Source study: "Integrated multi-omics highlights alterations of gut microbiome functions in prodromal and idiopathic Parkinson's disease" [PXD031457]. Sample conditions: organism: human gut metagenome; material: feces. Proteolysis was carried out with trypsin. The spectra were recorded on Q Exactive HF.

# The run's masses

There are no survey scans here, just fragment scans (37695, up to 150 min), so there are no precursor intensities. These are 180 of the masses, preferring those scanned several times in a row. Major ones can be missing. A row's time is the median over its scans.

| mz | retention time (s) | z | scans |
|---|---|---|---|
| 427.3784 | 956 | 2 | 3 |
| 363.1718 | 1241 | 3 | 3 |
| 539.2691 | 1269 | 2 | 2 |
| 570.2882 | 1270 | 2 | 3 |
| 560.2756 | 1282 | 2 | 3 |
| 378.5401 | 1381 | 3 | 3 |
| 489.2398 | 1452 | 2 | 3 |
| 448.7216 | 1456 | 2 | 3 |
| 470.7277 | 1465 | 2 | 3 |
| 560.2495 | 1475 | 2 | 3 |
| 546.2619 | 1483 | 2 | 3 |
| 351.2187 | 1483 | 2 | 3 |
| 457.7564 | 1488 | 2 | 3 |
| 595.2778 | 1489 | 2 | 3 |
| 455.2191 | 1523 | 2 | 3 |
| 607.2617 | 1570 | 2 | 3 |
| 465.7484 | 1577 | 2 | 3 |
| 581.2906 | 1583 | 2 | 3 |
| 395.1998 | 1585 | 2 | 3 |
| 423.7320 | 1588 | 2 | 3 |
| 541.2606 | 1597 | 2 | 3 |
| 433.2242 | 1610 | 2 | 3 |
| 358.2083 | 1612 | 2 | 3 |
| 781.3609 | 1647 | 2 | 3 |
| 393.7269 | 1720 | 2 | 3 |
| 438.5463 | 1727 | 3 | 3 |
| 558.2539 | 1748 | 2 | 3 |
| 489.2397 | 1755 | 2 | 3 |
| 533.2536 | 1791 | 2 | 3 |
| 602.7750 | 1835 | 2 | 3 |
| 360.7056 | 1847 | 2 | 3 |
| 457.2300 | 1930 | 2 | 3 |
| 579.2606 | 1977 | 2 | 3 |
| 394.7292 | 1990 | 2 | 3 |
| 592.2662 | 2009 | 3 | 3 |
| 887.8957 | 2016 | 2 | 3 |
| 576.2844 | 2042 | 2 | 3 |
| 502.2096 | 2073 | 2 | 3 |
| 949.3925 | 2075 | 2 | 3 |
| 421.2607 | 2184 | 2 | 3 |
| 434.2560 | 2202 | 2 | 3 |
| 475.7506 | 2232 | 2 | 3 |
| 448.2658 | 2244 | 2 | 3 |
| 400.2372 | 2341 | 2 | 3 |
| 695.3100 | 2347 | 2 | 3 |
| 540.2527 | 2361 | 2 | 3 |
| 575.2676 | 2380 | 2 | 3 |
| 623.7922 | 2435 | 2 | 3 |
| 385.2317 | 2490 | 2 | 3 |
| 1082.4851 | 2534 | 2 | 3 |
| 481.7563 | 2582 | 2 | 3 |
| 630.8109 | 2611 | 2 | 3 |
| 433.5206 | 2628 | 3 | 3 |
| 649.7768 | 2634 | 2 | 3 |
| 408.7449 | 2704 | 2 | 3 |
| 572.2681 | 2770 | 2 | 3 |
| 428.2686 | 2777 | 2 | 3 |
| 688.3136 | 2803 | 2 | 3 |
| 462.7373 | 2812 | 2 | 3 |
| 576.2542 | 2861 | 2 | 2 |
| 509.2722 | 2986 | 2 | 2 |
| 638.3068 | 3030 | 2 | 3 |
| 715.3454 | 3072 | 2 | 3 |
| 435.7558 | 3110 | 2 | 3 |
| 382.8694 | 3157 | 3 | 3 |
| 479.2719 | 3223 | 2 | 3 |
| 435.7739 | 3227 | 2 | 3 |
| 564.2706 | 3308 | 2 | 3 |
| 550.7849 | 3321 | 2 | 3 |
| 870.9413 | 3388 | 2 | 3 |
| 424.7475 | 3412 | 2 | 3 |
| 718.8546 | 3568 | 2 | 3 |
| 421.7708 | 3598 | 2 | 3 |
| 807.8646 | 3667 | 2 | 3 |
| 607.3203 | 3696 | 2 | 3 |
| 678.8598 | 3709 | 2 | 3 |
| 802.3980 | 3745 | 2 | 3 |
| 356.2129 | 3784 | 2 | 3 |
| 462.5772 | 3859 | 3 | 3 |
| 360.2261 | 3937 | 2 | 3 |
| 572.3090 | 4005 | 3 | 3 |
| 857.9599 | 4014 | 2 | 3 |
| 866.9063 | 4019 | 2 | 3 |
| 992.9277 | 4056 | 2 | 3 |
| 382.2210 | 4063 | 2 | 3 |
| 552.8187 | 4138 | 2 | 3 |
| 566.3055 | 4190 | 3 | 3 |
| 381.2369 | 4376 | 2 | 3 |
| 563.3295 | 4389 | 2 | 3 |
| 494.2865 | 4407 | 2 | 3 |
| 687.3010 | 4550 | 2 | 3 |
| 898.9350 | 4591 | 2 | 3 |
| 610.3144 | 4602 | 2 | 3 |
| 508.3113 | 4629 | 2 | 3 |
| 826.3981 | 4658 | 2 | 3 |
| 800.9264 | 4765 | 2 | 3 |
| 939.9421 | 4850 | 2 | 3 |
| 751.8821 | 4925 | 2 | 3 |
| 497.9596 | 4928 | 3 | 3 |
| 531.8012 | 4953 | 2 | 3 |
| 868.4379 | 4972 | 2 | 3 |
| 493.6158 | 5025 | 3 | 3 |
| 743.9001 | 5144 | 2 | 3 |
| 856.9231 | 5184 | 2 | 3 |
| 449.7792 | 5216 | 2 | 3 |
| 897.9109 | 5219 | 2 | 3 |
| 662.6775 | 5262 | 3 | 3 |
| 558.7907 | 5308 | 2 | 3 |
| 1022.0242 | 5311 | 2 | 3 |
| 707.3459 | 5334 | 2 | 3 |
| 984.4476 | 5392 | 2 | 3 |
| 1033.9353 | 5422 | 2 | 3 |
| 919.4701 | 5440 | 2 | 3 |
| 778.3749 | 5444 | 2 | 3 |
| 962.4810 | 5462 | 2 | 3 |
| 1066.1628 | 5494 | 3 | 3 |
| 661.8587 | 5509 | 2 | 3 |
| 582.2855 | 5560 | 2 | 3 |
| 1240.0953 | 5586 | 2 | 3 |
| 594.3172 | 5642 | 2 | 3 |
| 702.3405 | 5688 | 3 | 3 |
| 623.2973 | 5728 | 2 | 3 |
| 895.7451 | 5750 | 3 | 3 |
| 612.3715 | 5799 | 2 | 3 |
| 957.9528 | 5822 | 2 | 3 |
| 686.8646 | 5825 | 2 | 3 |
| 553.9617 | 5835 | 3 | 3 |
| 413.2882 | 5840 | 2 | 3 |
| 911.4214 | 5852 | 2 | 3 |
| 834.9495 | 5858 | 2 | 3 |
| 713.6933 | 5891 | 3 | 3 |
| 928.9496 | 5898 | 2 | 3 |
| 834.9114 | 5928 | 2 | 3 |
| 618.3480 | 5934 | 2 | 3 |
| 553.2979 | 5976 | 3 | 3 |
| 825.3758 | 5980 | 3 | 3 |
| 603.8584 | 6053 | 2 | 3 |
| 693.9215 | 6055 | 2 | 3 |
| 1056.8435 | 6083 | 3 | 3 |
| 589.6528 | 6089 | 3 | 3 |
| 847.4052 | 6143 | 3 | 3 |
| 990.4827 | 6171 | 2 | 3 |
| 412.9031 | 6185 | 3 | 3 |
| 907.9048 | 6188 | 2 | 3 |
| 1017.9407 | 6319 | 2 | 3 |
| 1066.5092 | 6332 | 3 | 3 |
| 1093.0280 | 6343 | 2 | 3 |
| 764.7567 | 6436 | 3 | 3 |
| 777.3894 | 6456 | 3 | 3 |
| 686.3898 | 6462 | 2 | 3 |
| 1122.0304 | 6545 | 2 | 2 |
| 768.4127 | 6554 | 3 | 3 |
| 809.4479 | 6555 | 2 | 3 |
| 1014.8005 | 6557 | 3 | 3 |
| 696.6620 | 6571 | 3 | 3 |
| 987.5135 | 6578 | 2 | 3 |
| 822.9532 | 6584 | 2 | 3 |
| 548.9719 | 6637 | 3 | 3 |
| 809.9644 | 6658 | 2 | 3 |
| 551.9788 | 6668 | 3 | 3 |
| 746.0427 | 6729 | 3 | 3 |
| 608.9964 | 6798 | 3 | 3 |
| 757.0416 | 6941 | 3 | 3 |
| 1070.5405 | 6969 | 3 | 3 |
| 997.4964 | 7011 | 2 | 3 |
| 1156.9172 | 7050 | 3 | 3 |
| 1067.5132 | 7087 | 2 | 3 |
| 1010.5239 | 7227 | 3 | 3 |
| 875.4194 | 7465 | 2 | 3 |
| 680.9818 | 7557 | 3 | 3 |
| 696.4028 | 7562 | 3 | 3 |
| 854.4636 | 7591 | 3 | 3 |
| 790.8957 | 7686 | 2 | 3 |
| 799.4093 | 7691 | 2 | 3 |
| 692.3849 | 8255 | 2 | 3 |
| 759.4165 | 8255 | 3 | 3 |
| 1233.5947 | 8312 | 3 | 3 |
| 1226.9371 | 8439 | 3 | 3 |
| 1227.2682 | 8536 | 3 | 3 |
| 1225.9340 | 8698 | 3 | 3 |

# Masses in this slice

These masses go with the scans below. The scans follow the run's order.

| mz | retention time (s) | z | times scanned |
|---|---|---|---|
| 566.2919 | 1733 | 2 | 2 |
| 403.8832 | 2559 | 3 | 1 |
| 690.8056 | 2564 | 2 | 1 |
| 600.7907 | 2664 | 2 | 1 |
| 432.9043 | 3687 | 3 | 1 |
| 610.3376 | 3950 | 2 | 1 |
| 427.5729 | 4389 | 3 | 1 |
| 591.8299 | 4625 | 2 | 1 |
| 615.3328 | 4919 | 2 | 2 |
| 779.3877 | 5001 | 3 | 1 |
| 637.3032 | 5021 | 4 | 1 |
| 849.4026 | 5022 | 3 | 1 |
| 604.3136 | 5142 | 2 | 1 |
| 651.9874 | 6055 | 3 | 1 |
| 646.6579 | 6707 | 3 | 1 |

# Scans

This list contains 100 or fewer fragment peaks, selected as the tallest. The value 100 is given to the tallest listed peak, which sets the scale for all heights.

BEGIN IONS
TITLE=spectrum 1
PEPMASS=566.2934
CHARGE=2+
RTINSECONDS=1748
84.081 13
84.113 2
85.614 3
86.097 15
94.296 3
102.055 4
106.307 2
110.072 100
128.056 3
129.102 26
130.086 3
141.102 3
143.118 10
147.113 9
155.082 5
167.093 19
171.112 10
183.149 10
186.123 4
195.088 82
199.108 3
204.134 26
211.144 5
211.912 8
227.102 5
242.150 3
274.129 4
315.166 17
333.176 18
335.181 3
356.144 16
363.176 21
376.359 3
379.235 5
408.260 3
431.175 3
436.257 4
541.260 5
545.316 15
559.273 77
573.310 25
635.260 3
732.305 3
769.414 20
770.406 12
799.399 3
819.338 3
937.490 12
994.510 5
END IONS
Peak assignments: K-NH3 immonium = 84.081 | L/I immonium = 86.097 | E immonium = 102.055 | H immonium = 110.072 | y1-H2O = 129.102 | y1-NH3 = 130.086 | y1 = 147.113 | GP internal = 155.082 | a2 = 167.093 | PI-CO internal = 183.149 | y2-H2O = 186.123 | b2 = 195.088 | PE-CO internal = 199.108 | y2 = 204.134 | PI internal = 211.144 | PE internal = 227.102 | b3-H2O = 274.129 | y3-H2O = 315.166 | y3 = 333.176 | a4 = 335.181 | PEE internal = 356.144 | b4 = 363.176 | PAPI internal = 379.235 | y5-H2O = 541.260 | a6 = 545.316 | y5 = 559.273 | b6 = 573.310 | y7 = 769.414 | b8 = 799.399 | y9 = 937.490 | y10 = 994.510
Candidate: HGPAPIPEEGK
Confidence: 0.99

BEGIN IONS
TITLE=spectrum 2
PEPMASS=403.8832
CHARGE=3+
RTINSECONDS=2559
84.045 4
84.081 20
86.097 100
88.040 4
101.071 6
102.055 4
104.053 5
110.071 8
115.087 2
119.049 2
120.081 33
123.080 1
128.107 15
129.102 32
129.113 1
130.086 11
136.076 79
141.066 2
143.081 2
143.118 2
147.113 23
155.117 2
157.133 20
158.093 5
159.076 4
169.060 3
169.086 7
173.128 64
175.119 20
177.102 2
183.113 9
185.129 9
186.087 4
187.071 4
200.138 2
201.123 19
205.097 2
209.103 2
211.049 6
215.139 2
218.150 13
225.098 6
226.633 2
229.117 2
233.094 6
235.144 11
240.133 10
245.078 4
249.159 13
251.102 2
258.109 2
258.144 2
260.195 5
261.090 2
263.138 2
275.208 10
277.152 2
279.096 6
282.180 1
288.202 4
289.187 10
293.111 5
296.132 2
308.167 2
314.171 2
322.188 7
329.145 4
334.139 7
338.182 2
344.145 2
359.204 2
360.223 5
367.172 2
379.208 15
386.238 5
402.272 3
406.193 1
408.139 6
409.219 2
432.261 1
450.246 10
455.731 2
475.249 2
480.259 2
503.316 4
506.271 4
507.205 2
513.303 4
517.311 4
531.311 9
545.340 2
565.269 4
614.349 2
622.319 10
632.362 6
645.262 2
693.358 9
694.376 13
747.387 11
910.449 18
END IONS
Peak assignments: E-H2O immonium = 84.045 | K-NH3 immonium = 84.081 | D immonium = 88.040 | E immonium = 102.055 | y1-H2O = 129.102 | y1-NH3 = 130.086 | Y immonium = 136.076 | y1 = 147.113 | a2 = 173.128 | b2-H2O = 183.113 | b2 = 201.123 | y2 = 275.208 | b3-H2O = 282.180 | y5-NH3++ = 308.167 | DEV internal = 344.145 | y3-H2O = 386.238 | YDE internal = 408.139 | y7++ = 455.731 | y4 = 503.316 | VYDE internal = 507.205 | y5-H2O = 614.349 | y5 = 632.362 | y6 = 747.387 | y7 = 910.449
Candidate: VTVYDEVEKK
Confidence: 0.99

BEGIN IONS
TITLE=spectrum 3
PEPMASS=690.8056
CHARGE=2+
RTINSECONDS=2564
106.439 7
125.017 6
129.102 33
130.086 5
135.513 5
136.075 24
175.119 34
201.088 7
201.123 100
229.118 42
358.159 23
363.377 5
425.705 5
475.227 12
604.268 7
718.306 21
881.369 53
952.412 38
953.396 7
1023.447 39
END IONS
Peak assignments: Y immonium = 136.075 | y1 = 175.119 | EA internal = 201.088 | a2 = 201.123 | b2 = 229.118 | b3 = 358.159 | y4 = 475.227 | y5 = 604.268 | y6 = 718.306 | y7 = 881.369 | y8 = 952.412 | y9 = 1023.447
Candidate: DLEAAYNEGNER
Confidence: 0.99

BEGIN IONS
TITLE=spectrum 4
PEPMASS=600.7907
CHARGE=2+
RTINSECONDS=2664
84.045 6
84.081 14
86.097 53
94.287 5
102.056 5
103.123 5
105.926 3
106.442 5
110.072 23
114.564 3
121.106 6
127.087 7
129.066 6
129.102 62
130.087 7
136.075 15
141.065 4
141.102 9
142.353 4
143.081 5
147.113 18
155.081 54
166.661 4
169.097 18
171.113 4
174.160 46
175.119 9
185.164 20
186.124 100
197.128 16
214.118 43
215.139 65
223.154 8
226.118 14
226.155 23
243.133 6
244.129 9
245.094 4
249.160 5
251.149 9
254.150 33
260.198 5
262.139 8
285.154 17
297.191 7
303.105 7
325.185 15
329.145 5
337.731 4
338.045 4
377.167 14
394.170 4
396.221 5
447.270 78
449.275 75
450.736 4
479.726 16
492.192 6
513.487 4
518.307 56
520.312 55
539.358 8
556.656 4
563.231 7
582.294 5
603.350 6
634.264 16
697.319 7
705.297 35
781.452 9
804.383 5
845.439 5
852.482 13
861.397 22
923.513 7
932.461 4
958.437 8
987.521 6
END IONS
Peak assignments: E-H2O immonium = 84.045 | K-NH3 immonium = 84.081 | L/I immonium = 86.097 | a1 = 102.056 | AAA internal = 214.118 | a2 = 215.139 | b2 = 243.133 | y2-H2O = 244.129 | PGV internal = 254.150 | y2 = 262.139 | PGVA internal = 325.185 | AAAD internal = 329.145 | y3 = 377.167 | y8-NH3++ = 394.170 | PGVAA internal = 396.221 | y10++ = 479.726 | y4 = 492.192 | y5 = 563.231 | y6 = 634.264 | y7 = 705.297 | y8 = 804.383 | y9 = 861.397 | y10 = 958.437
Candidate: ELPGVAAADDKD
Confidence: 0.99

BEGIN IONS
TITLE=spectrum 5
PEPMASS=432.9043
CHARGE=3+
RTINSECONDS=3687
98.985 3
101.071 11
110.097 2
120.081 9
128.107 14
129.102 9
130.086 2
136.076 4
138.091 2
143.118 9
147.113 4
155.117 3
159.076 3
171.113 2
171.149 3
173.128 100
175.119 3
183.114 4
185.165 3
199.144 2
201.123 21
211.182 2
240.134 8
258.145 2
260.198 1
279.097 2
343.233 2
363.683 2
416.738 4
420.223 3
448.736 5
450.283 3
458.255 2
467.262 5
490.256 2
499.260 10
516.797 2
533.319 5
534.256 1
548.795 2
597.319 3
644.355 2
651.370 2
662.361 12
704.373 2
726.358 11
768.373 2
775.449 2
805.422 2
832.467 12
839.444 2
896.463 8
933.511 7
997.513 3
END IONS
Peak assignments: F immonium = 120.081 | y1-H2O = 129.102 | y1-NH3 = 130.086 | GI-CO internal = 143.118 | y1 = 147.113 | TG internal = 159.076 | GI internal = 171.113 | VV-CO internal = 171.149 | a2 = 173.128 | b2-H2O = 183.114 | VV internal = 199.144 | b2 = 201.123 | VTG-H2O internal = 240.134 | VTG internal = 258.145 | y5++ = 363.683 | y7-CH4SO++ = 416.738 | y6++ = 420.223 | y7++ = 448.736 | y3 = 450.283 | y8-CH4SO++ = 467.262 | y8-H2O++ = 490.256 | y8++ = 499.260 | y9-CH4SO++ = 516.797 | y4-CH4SO = 533.319 | y9++ = 548.795 | y4 = 597.319 | y5-CH4SO = 662.361 | y5 = 726.358 | y6-CH4SO = 775.449 | y7-CH4SO = 832.467 | y6 = 839.444 | y7 = 896.463 | y8-CH4SO = 933.511 | y8 = 997.513
Candidate: TVVTGIEM[Oxidation]FRK
Confidence: 0.99

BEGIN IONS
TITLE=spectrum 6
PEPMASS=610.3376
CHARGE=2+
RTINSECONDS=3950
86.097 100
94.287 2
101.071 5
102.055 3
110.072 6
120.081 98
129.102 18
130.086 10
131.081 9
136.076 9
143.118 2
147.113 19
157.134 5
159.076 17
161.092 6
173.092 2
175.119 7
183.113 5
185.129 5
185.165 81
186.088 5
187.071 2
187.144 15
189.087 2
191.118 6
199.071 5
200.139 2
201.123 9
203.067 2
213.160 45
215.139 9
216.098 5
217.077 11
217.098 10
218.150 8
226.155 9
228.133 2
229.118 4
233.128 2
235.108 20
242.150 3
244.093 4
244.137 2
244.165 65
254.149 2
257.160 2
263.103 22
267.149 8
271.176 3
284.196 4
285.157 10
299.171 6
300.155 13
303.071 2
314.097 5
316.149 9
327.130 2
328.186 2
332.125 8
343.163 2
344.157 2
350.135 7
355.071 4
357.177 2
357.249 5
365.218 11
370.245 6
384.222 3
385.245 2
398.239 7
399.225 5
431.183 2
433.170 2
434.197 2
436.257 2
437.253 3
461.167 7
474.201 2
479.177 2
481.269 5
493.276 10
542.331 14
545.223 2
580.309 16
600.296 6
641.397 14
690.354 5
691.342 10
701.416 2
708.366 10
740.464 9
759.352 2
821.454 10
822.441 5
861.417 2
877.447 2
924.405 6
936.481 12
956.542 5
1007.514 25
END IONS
Peak assignments: L/I immonium = 86.097 | Q immonium = 101.071 | F immonium = 120.081 | y1-H2O = 129.102 | y1-NH3 = 130.086 | y1 = 147.113 | LA-CO internal = 157.134 | AD-CO internal = 159.076 | LA internal = 185.129 | a2 = 185.165 | AD internal = 187.071 | y2-H2O = 200.139 | y2-NH3 = 201.123 | b2 = 213.160 | QS internal = 216.098 | y2 = 218.150 | DI internal = 229.118 | IQ internal = 242.150 | b3 = 284.196 | LAD internal = 300.155 | QSGA internal = 344.157 | DIQ internal = 357.177 | y3 = 365.218 | b4 = 399.225 | y4 = 436.257 | y5 = 493.276 | y6 = 580.309 | y7-H2O = 690.354 | y7-NH3 = 691.342 | y7 = 708.366 | y8 = 821.454 | y9 = 936.481 | y10 = 1007.514
Candidate: VLADIQSGAFAK
Confidence: 0.99
Likely also present: FDSEVVGGAIPK (2+, m/z 609.82): y2 = 244.165 | b2 = 263.103 | b3 = 350.135 | y3 = 357.249 | b4 = 479.177 | y6 = 542.331 | y7 = 641.397 | y8 = 740.464 | y10 = 956.542

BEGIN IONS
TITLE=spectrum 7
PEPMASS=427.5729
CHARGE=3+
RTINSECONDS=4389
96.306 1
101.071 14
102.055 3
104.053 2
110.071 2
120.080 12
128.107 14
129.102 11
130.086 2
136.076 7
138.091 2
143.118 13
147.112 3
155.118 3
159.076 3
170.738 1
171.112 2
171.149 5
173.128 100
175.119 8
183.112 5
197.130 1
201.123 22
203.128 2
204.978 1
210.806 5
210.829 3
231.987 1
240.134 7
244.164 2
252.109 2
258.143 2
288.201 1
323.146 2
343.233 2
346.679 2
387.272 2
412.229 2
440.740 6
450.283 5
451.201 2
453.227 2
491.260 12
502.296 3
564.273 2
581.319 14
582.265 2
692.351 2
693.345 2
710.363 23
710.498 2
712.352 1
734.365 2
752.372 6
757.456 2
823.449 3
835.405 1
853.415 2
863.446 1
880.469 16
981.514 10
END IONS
Against scan 5, this peptide measures about 15.99 Da lighter. Recurring here: that scan's b2, y1 and y3. Shifted by that mass, divided by the ion's charge: that scan's y4 to 581.319, y5 to 710.363, y6 to 823.449, y6++ to 412.229, y7 to 880.469.
Peak assignments: E immonium = 102.055 | M immonium = 104.053 | F immonium = 120.080 | y1-H2O = 129.102 | y1-NH3 = 130.086 | GI-CO internal = 143.118 | y1 = 147.112 | TG internal = 159.076 | GI internal = 171.112 | a2 = 173.128 | b2-H2O = 183.112 | b2 = 201.123 | VTG-H2O internal = 240.134 | VTG internal = 258.143 | y5-H2O++ = 346.679 | y6++ = 412.229 | y7++ = 440.740 | y3 = 450.283 | y8++ = 491.260 | y4 = 581.319 | y5-H2O = 692.351 | y5-NH3 = 693.345 | y5 = 710.363 | y6 = 823.449 | y7-NH3 = 863.446 | y7 = 880.469 | y8 = 981.514
Candidate: TVVTGIEMFRK
Confidence: 0.99

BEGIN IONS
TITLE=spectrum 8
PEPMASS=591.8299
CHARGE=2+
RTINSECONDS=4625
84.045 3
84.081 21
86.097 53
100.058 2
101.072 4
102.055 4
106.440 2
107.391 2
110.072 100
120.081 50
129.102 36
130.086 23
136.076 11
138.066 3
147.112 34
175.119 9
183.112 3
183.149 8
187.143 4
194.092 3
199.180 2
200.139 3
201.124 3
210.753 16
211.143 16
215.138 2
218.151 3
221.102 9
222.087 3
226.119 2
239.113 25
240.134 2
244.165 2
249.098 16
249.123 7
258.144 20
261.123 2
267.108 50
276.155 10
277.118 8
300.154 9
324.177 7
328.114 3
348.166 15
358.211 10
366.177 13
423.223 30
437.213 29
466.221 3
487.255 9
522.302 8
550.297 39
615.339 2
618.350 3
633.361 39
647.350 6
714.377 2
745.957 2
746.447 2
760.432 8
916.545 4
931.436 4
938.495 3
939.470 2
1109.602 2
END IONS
Peak assignments: E-H2O immonium = 84.045 | K-NH3 immonium = 84.081 | L/I immonium = 86.097 | E immonium = 102.055 | H immonium = 110.072 | F immonium = 120.081 | y1-H2O = 129.102 | y1-NH3 = 130.086 | y1 = 147.112 | IP-CO internal = 183.149 | IP internal = 211.143 | a2 = 239.113 | b2-H2O = 249.098 | FE-CO internal = 249.123 | y2-H2O = 258.144 | b2 = 267.108 | y2 = 276.155 | FE internal = 277.118 | EVA internal = 300.154 | b6++ = 324.177 | b3-H2O = 348.166 | PIF internal = 358.211 | b3 = 366.177 | y3 = 423.223 | b4 = 437.213 | PIFE internal = 487.255 | a5 = 522.302 | b5 = 550.297 | y5 = 633.361 | b6 = 647.350 | y6 = 746.447 | b7 = 760.432 | y8 = 916.545
Candidate: HEVAIPIFEK
Confidence: 0.99

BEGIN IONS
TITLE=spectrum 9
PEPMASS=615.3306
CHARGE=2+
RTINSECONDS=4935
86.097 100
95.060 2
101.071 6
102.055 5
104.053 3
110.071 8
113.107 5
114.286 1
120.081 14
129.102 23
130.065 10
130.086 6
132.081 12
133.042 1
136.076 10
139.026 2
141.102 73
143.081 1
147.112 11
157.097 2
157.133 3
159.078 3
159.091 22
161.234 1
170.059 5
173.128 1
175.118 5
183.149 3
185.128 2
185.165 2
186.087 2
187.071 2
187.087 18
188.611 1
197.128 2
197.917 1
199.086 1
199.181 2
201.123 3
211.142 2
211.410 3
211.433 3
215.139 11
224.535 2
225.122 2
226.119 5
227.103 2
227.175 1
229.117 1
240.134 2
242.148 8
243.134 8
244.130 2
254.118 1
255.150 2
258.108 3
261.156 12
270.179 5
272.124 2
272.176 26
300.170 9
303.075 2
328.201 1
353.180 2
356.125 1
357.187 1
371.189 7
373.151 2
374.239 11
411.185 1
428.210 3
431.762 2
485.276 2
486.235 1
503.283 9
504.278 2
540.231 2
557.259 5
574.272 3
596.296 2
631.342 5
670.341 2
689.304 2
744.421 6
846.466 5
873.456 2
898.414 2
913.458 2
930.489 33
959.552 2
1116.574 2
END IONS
Peak assignments: L/I immonium = 86.097 | Q immonium = 101.071 | E immonium = 102.055 | y1-H2O = 129.102 | y1-NH3 = 130.086 | y1 = 147.112 | GE-CO internal = 159.078 | W immonium = 159.091 | GE internal = 187.071 | EL-CO internal = 215.139 | EL-H2O internal = 225.122 | LQ internal = 242.148 | EL internal = 243.134 | y2-NH3 = 244.130 | QE internal = 258.108 | y2 = 261.156 | a2 = 272.176 | b2 = 300.170 | ELQ-H2O internal = 353.180 | ELQ internal = 371.189 | WGE internal = 373.151 | y3 = 374.239 | GELQ internal = 428.210 | y4-H2O = 485.276 | b4 = 486.235 | y4 = 503.283 | y5 = 631.342 | y6 = 744.421 | y8-NH3 = 913.458 | y8 = 930.489 | y9 = 1116.574
Candidate: LWGELQELNK
Confidence: 0.99

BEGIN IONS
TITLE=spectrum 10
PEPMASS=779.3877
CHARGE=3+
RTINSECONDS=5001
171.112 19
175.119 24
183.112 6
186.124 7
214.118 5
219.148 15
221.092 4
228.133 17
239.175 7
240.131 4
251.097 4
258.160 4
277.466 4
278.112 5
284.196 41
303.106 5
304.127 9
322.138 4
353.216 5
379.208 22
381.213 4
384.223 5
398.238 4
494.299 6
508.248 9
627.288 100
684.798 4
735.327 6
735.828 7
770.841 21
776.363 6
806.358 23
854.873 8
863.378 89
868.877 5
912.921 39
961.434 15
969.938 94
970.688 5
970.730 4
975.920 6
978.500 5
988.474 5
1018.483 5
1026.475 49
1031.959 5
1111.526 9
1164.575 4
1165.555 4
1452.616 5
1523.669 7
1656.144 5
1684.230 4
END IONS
Peak assignments: b2 = 171.112 | y1 = 175.119 | NV-CO internal = 186.124 | NV internal = 214.118 | IN internal = 228.133 | b3 = 284.196 | y3 = 379.208 | GIIN internal = 398.238 | b5-NH3 = 494.299 | y4 = 508.248 | y10++ = 627.288 | y11++ = 684.798 | y12++ = 735.327 | y12++ isotope = 735.828 | y13++ = 770.841 | y6-NH3 = 776.363 | y14++ = 806.358 | y15-NH3++ = 854.873 | y15++ = 863.378 | y16++ = 912.921 | y17-NH3++ = 961.434 | y17++ = 969.938 | y18++ = 1026.475 | y20++ = 1111.526 | y12-NH3 = 1452.616 | y13-NH3 = 1523.669
Candidate: IGIINVNAATDSC[Carbamidomethyl]VNREEGFR via the M+1 peak
Confidence: 0.99

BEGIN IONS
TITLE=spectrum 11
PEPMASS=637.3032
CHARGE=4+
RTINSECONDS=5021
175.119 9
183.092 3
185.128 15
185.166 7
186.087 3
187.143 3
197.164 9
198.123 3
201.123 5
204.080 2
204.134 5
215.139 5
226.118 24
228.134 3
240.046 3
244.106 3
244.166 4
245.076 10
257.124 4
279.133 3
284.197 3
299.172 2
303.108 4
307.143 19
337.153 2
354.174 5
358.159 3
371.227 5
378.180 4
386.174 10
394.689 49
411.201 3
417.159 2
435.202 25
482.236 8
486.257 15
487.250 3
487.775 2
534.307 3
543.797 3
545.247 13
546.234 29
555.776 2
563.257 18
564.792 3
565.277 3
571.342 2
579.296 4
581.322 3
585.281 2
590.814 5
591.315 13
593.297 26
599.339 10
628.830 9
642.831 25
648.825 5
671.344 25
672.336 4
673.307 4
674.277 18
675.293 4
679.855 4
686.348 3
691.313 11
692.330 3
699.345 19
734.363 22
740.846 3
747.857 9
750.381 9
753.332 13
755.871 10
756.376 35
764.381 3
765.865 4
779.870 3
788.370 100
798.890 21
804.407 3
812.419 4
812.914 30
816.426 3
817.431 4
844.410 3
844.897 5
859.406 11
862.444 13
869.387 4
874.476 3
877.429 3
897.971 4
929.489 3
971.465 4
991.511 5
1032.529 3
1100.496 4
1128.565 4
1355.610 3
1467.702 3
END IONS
Peak assignments: QG internal = 186.087 | PQ-CO internal = 198.123 | IS internal = 201.123 | PQ internal = 226.118 | GW internal = 244.106 | ED internal = 245.076 | QQ internal = 257.124 | y2 = 307.143 | PQQ internal = 354.174 | IED internal = 358.159 | b3 = 371.227 | y3 = 378.180 | y7-NH3++ = 386.174 | y7++ = 394.689 | PQQG internal = 411.201 | y4 = 435.202 | PQQGA internal = 482.236 | b4 = 486.257 | b9-H2O++ = 487.250 | y5-NH3 = 546.234 | b10-H2O++ = 555.776 | y5 = 563.257 | b10++ = 564.792 | a5 = 571.342 | b5-H2O = 581.322 | b11++ = 593.297 | b5 = 599.339 | b12++ = 642.831 | b13++ = 671.344 | y6 = 691.313 | b14-NH3++ = 755.871 | b14++ = 764.381 | y7 = 788.370 | y8 = 859.406 | b9 = 991.511 | b10 = 1128.565
Candidate: KIEDISGFTHGVGWC[Carbamidomethyl]APQQGAC[Carbamidomethyl]K
Confidence: 0.99

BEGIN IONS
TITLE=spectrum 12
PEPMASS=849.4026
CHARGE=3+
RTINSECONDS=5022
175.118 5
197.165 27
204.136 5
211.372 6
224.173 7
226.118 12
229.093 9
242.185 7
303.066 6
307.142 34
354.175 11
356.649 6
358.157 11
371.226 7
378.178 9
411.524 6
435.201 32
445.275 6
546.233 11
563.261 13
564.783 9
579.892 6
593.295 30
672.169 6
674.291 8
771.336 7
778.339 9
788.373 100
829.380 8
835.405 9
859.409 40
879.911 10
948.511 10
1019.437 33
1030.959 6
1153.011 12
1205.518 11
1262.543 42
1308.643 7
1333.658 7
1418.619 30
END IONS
Same neutral mass as scan 11, at another charge and at about the same time. Recurring here: that scan's b10++, b11++, y2, y3, y4, y5, y7 and y8.
Peak assignments: b2-H2O = 224.173 | PQ internal = 226.118 | b2 = 242.185 | y2 = 307.142 | PQQ internal = 354.175 | IED internal = 358.157 | b3 = 371.226 | y3 = 378.178 | y4 = 435.201 | y5-NH3 = 546.233 | y5 = 563.261 | b10++ = 564.783 | b11++ = 593.295 | y6-NH3 = 674.291 | y7-NH3 = 771.336 | y14++ = 778.339 | y7 = 788.373 | b15-H2O++ = 835.405 | y8 = 859.409 | b16++ = 879.911 | y9 = 1019.437 | y19++ = 1030.959 | y21++ = 1153.011 | y10 = 1205.518 | y11 = 1262.543 | y13 = 1418.619
Candidate: KIEDISGFTHGVGWC[Carbamidomethyl]APQQGAC[Carbamidomethyl]K
Confidence: 0.99

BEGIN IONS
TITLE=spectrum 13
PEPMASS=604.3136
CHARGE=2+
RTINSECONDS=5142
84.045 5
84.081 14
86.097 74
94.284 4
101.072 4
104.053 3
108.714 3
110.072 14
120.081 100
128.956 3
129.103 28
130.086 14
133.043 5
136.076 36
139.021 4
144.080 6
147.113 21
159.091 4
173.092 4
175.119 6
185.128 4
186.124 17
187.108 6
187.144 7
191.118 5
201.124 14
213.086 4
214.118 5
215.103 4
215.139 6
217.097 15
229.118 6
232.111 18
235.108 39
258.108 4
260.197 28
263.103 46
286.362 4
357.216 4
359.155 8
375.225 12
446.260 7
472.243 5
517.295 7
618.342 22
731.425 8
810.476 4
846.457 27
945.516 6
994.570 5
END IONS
Peak assignments: K-NH3 immonium = 84.081 | L/I immonium = 86.097 | F immonium = 120.081 | y1-H2O = 129.103 | y1-NH3 = 130.086 | y1 = 147.113 | TA internal = 173.092 | DV-CO internal = 187.108 | LT-CO internal = 187.144 | DL-CO internal = 201.124 | DV internal = 215.103 | LT internal = 215.139 | DL internal = 229.118 | a2 = 235.108 | AAD internal = 258.108 | y2 = 260.197 | b2 = 263.103 | y3-H2O = 357.216 | TAAD internal = 359.155 | y3 = 375.225 | y4 = 446.260 | y5 = 517.295 | y6 = 618.342 | y7 = 731.425 | y8 = 846.457 | y9 = 945.516
Candidate: FDVDLTAADLK
Confidence: 0.99

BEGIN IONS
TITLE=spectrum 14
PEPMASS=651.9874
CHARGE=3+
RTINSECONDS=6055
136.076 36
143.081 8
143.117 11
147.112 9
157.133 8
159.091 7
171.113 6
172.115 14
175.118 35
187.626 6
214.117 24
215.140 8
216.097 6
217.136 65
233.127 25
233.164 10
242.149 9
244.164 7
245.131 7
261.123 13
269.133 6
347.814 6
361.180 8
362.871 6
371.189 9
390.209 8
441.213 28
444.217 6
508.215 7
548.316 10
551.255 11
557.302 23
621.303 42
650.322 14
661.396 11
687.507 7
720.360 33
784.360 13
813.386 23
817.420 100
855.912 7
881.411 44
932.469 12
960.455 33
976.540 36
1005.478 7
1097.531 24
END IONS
Peak assignments: Y immonium = 136.076 | a2 = 143.117 | b2 = 171.113 | y1 = 175.118 | y3 = 361.180 | y7++ = 441.213 | y4-CH4SO = 444.217 | y4 = 508.215 | b5 = 551.255 | y5-CH4SO = 557.302 | y5 = 621.303 | b6 = 650.322 | y6-CH4SO = 720.360 | y6 = 784.360 | b7 = 813.386 | y7-CH4SO = 817.420 | y7 = 881.411 | b8 = 960.455
Candidate: LGENHVYFLPYLM[Oxidation]GER
Confidence: 0.99

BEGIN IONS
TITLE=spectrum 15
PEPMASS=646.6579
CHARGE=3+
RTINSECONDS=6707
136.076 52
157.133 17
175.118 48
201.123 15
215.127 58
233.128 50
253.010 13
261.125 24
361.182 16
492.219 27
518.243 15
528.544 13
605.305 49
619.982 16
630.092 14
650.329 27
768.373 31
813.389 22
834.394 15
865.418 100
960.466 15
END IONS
Relative to scan 14, the neutral mass is about 15.99 Da lighter. Shared peaks include that scan's b6, b7, b8, y1 and y3. Moved by the same mass: scan 14's y4 to 492.219, y5 to 605.305, y6 to 768.373, y7 to 865.418.
Peak assignments: Y immonium = 136.076 | y1 = 175.118 | PY-CO internal = 233.128 | PY internal = 261.125 | y3 = 361.182 | y4 = 492.219 | y5 = 605.305 | b6 = 650.329 | y6 = 768.373 | b7 = 813.389 | y7 = 865.418 | b8 = 960.466
Candidate: LGENHVYFLPYLMGER
Confidence: 0.99

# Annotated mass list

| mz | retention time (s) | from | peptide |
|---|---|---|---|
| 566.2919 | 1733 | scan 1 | HGPAPIPEEGK |
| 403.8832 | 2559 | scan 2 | VTVYDEVEKK |
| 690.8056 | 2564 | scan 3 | DLEAAYNEGNER |
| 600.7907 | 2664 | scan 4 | ELPGVAAADDKD |
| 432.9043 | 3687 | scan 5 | TVVTGIEM[Oxidation]FRK |
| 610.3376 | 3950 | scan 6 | VLADIQSGAFAK |
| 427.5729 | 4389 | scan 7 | TVVTGIEMFRK |
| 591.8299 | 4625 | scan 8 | HEVAIPIFEK |
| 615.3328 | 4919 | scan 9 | LWGELQELNK |
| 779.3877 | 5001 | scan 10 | IGIINVNAATDSC[Carbamidomethyl]VNREEGFR via the M+1 peak |
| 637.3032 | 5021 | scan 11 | KIEDISGFTHGVGWC[Carbamidomethyl]APQQGAC[Carbamidomethyl]K |
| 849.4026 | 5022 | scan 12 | KIEDISGFTHGVGWC[Carbamidomethyl]APQQGAC[Carbamidomethyl]K |
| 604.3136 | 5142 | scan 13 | FDVDLTAADLK |
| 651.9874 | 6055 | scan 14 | LGENHVYFLPYLM[Oxidation]GER |
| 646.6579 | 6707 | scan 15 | LGENHVYFLPYLMGER |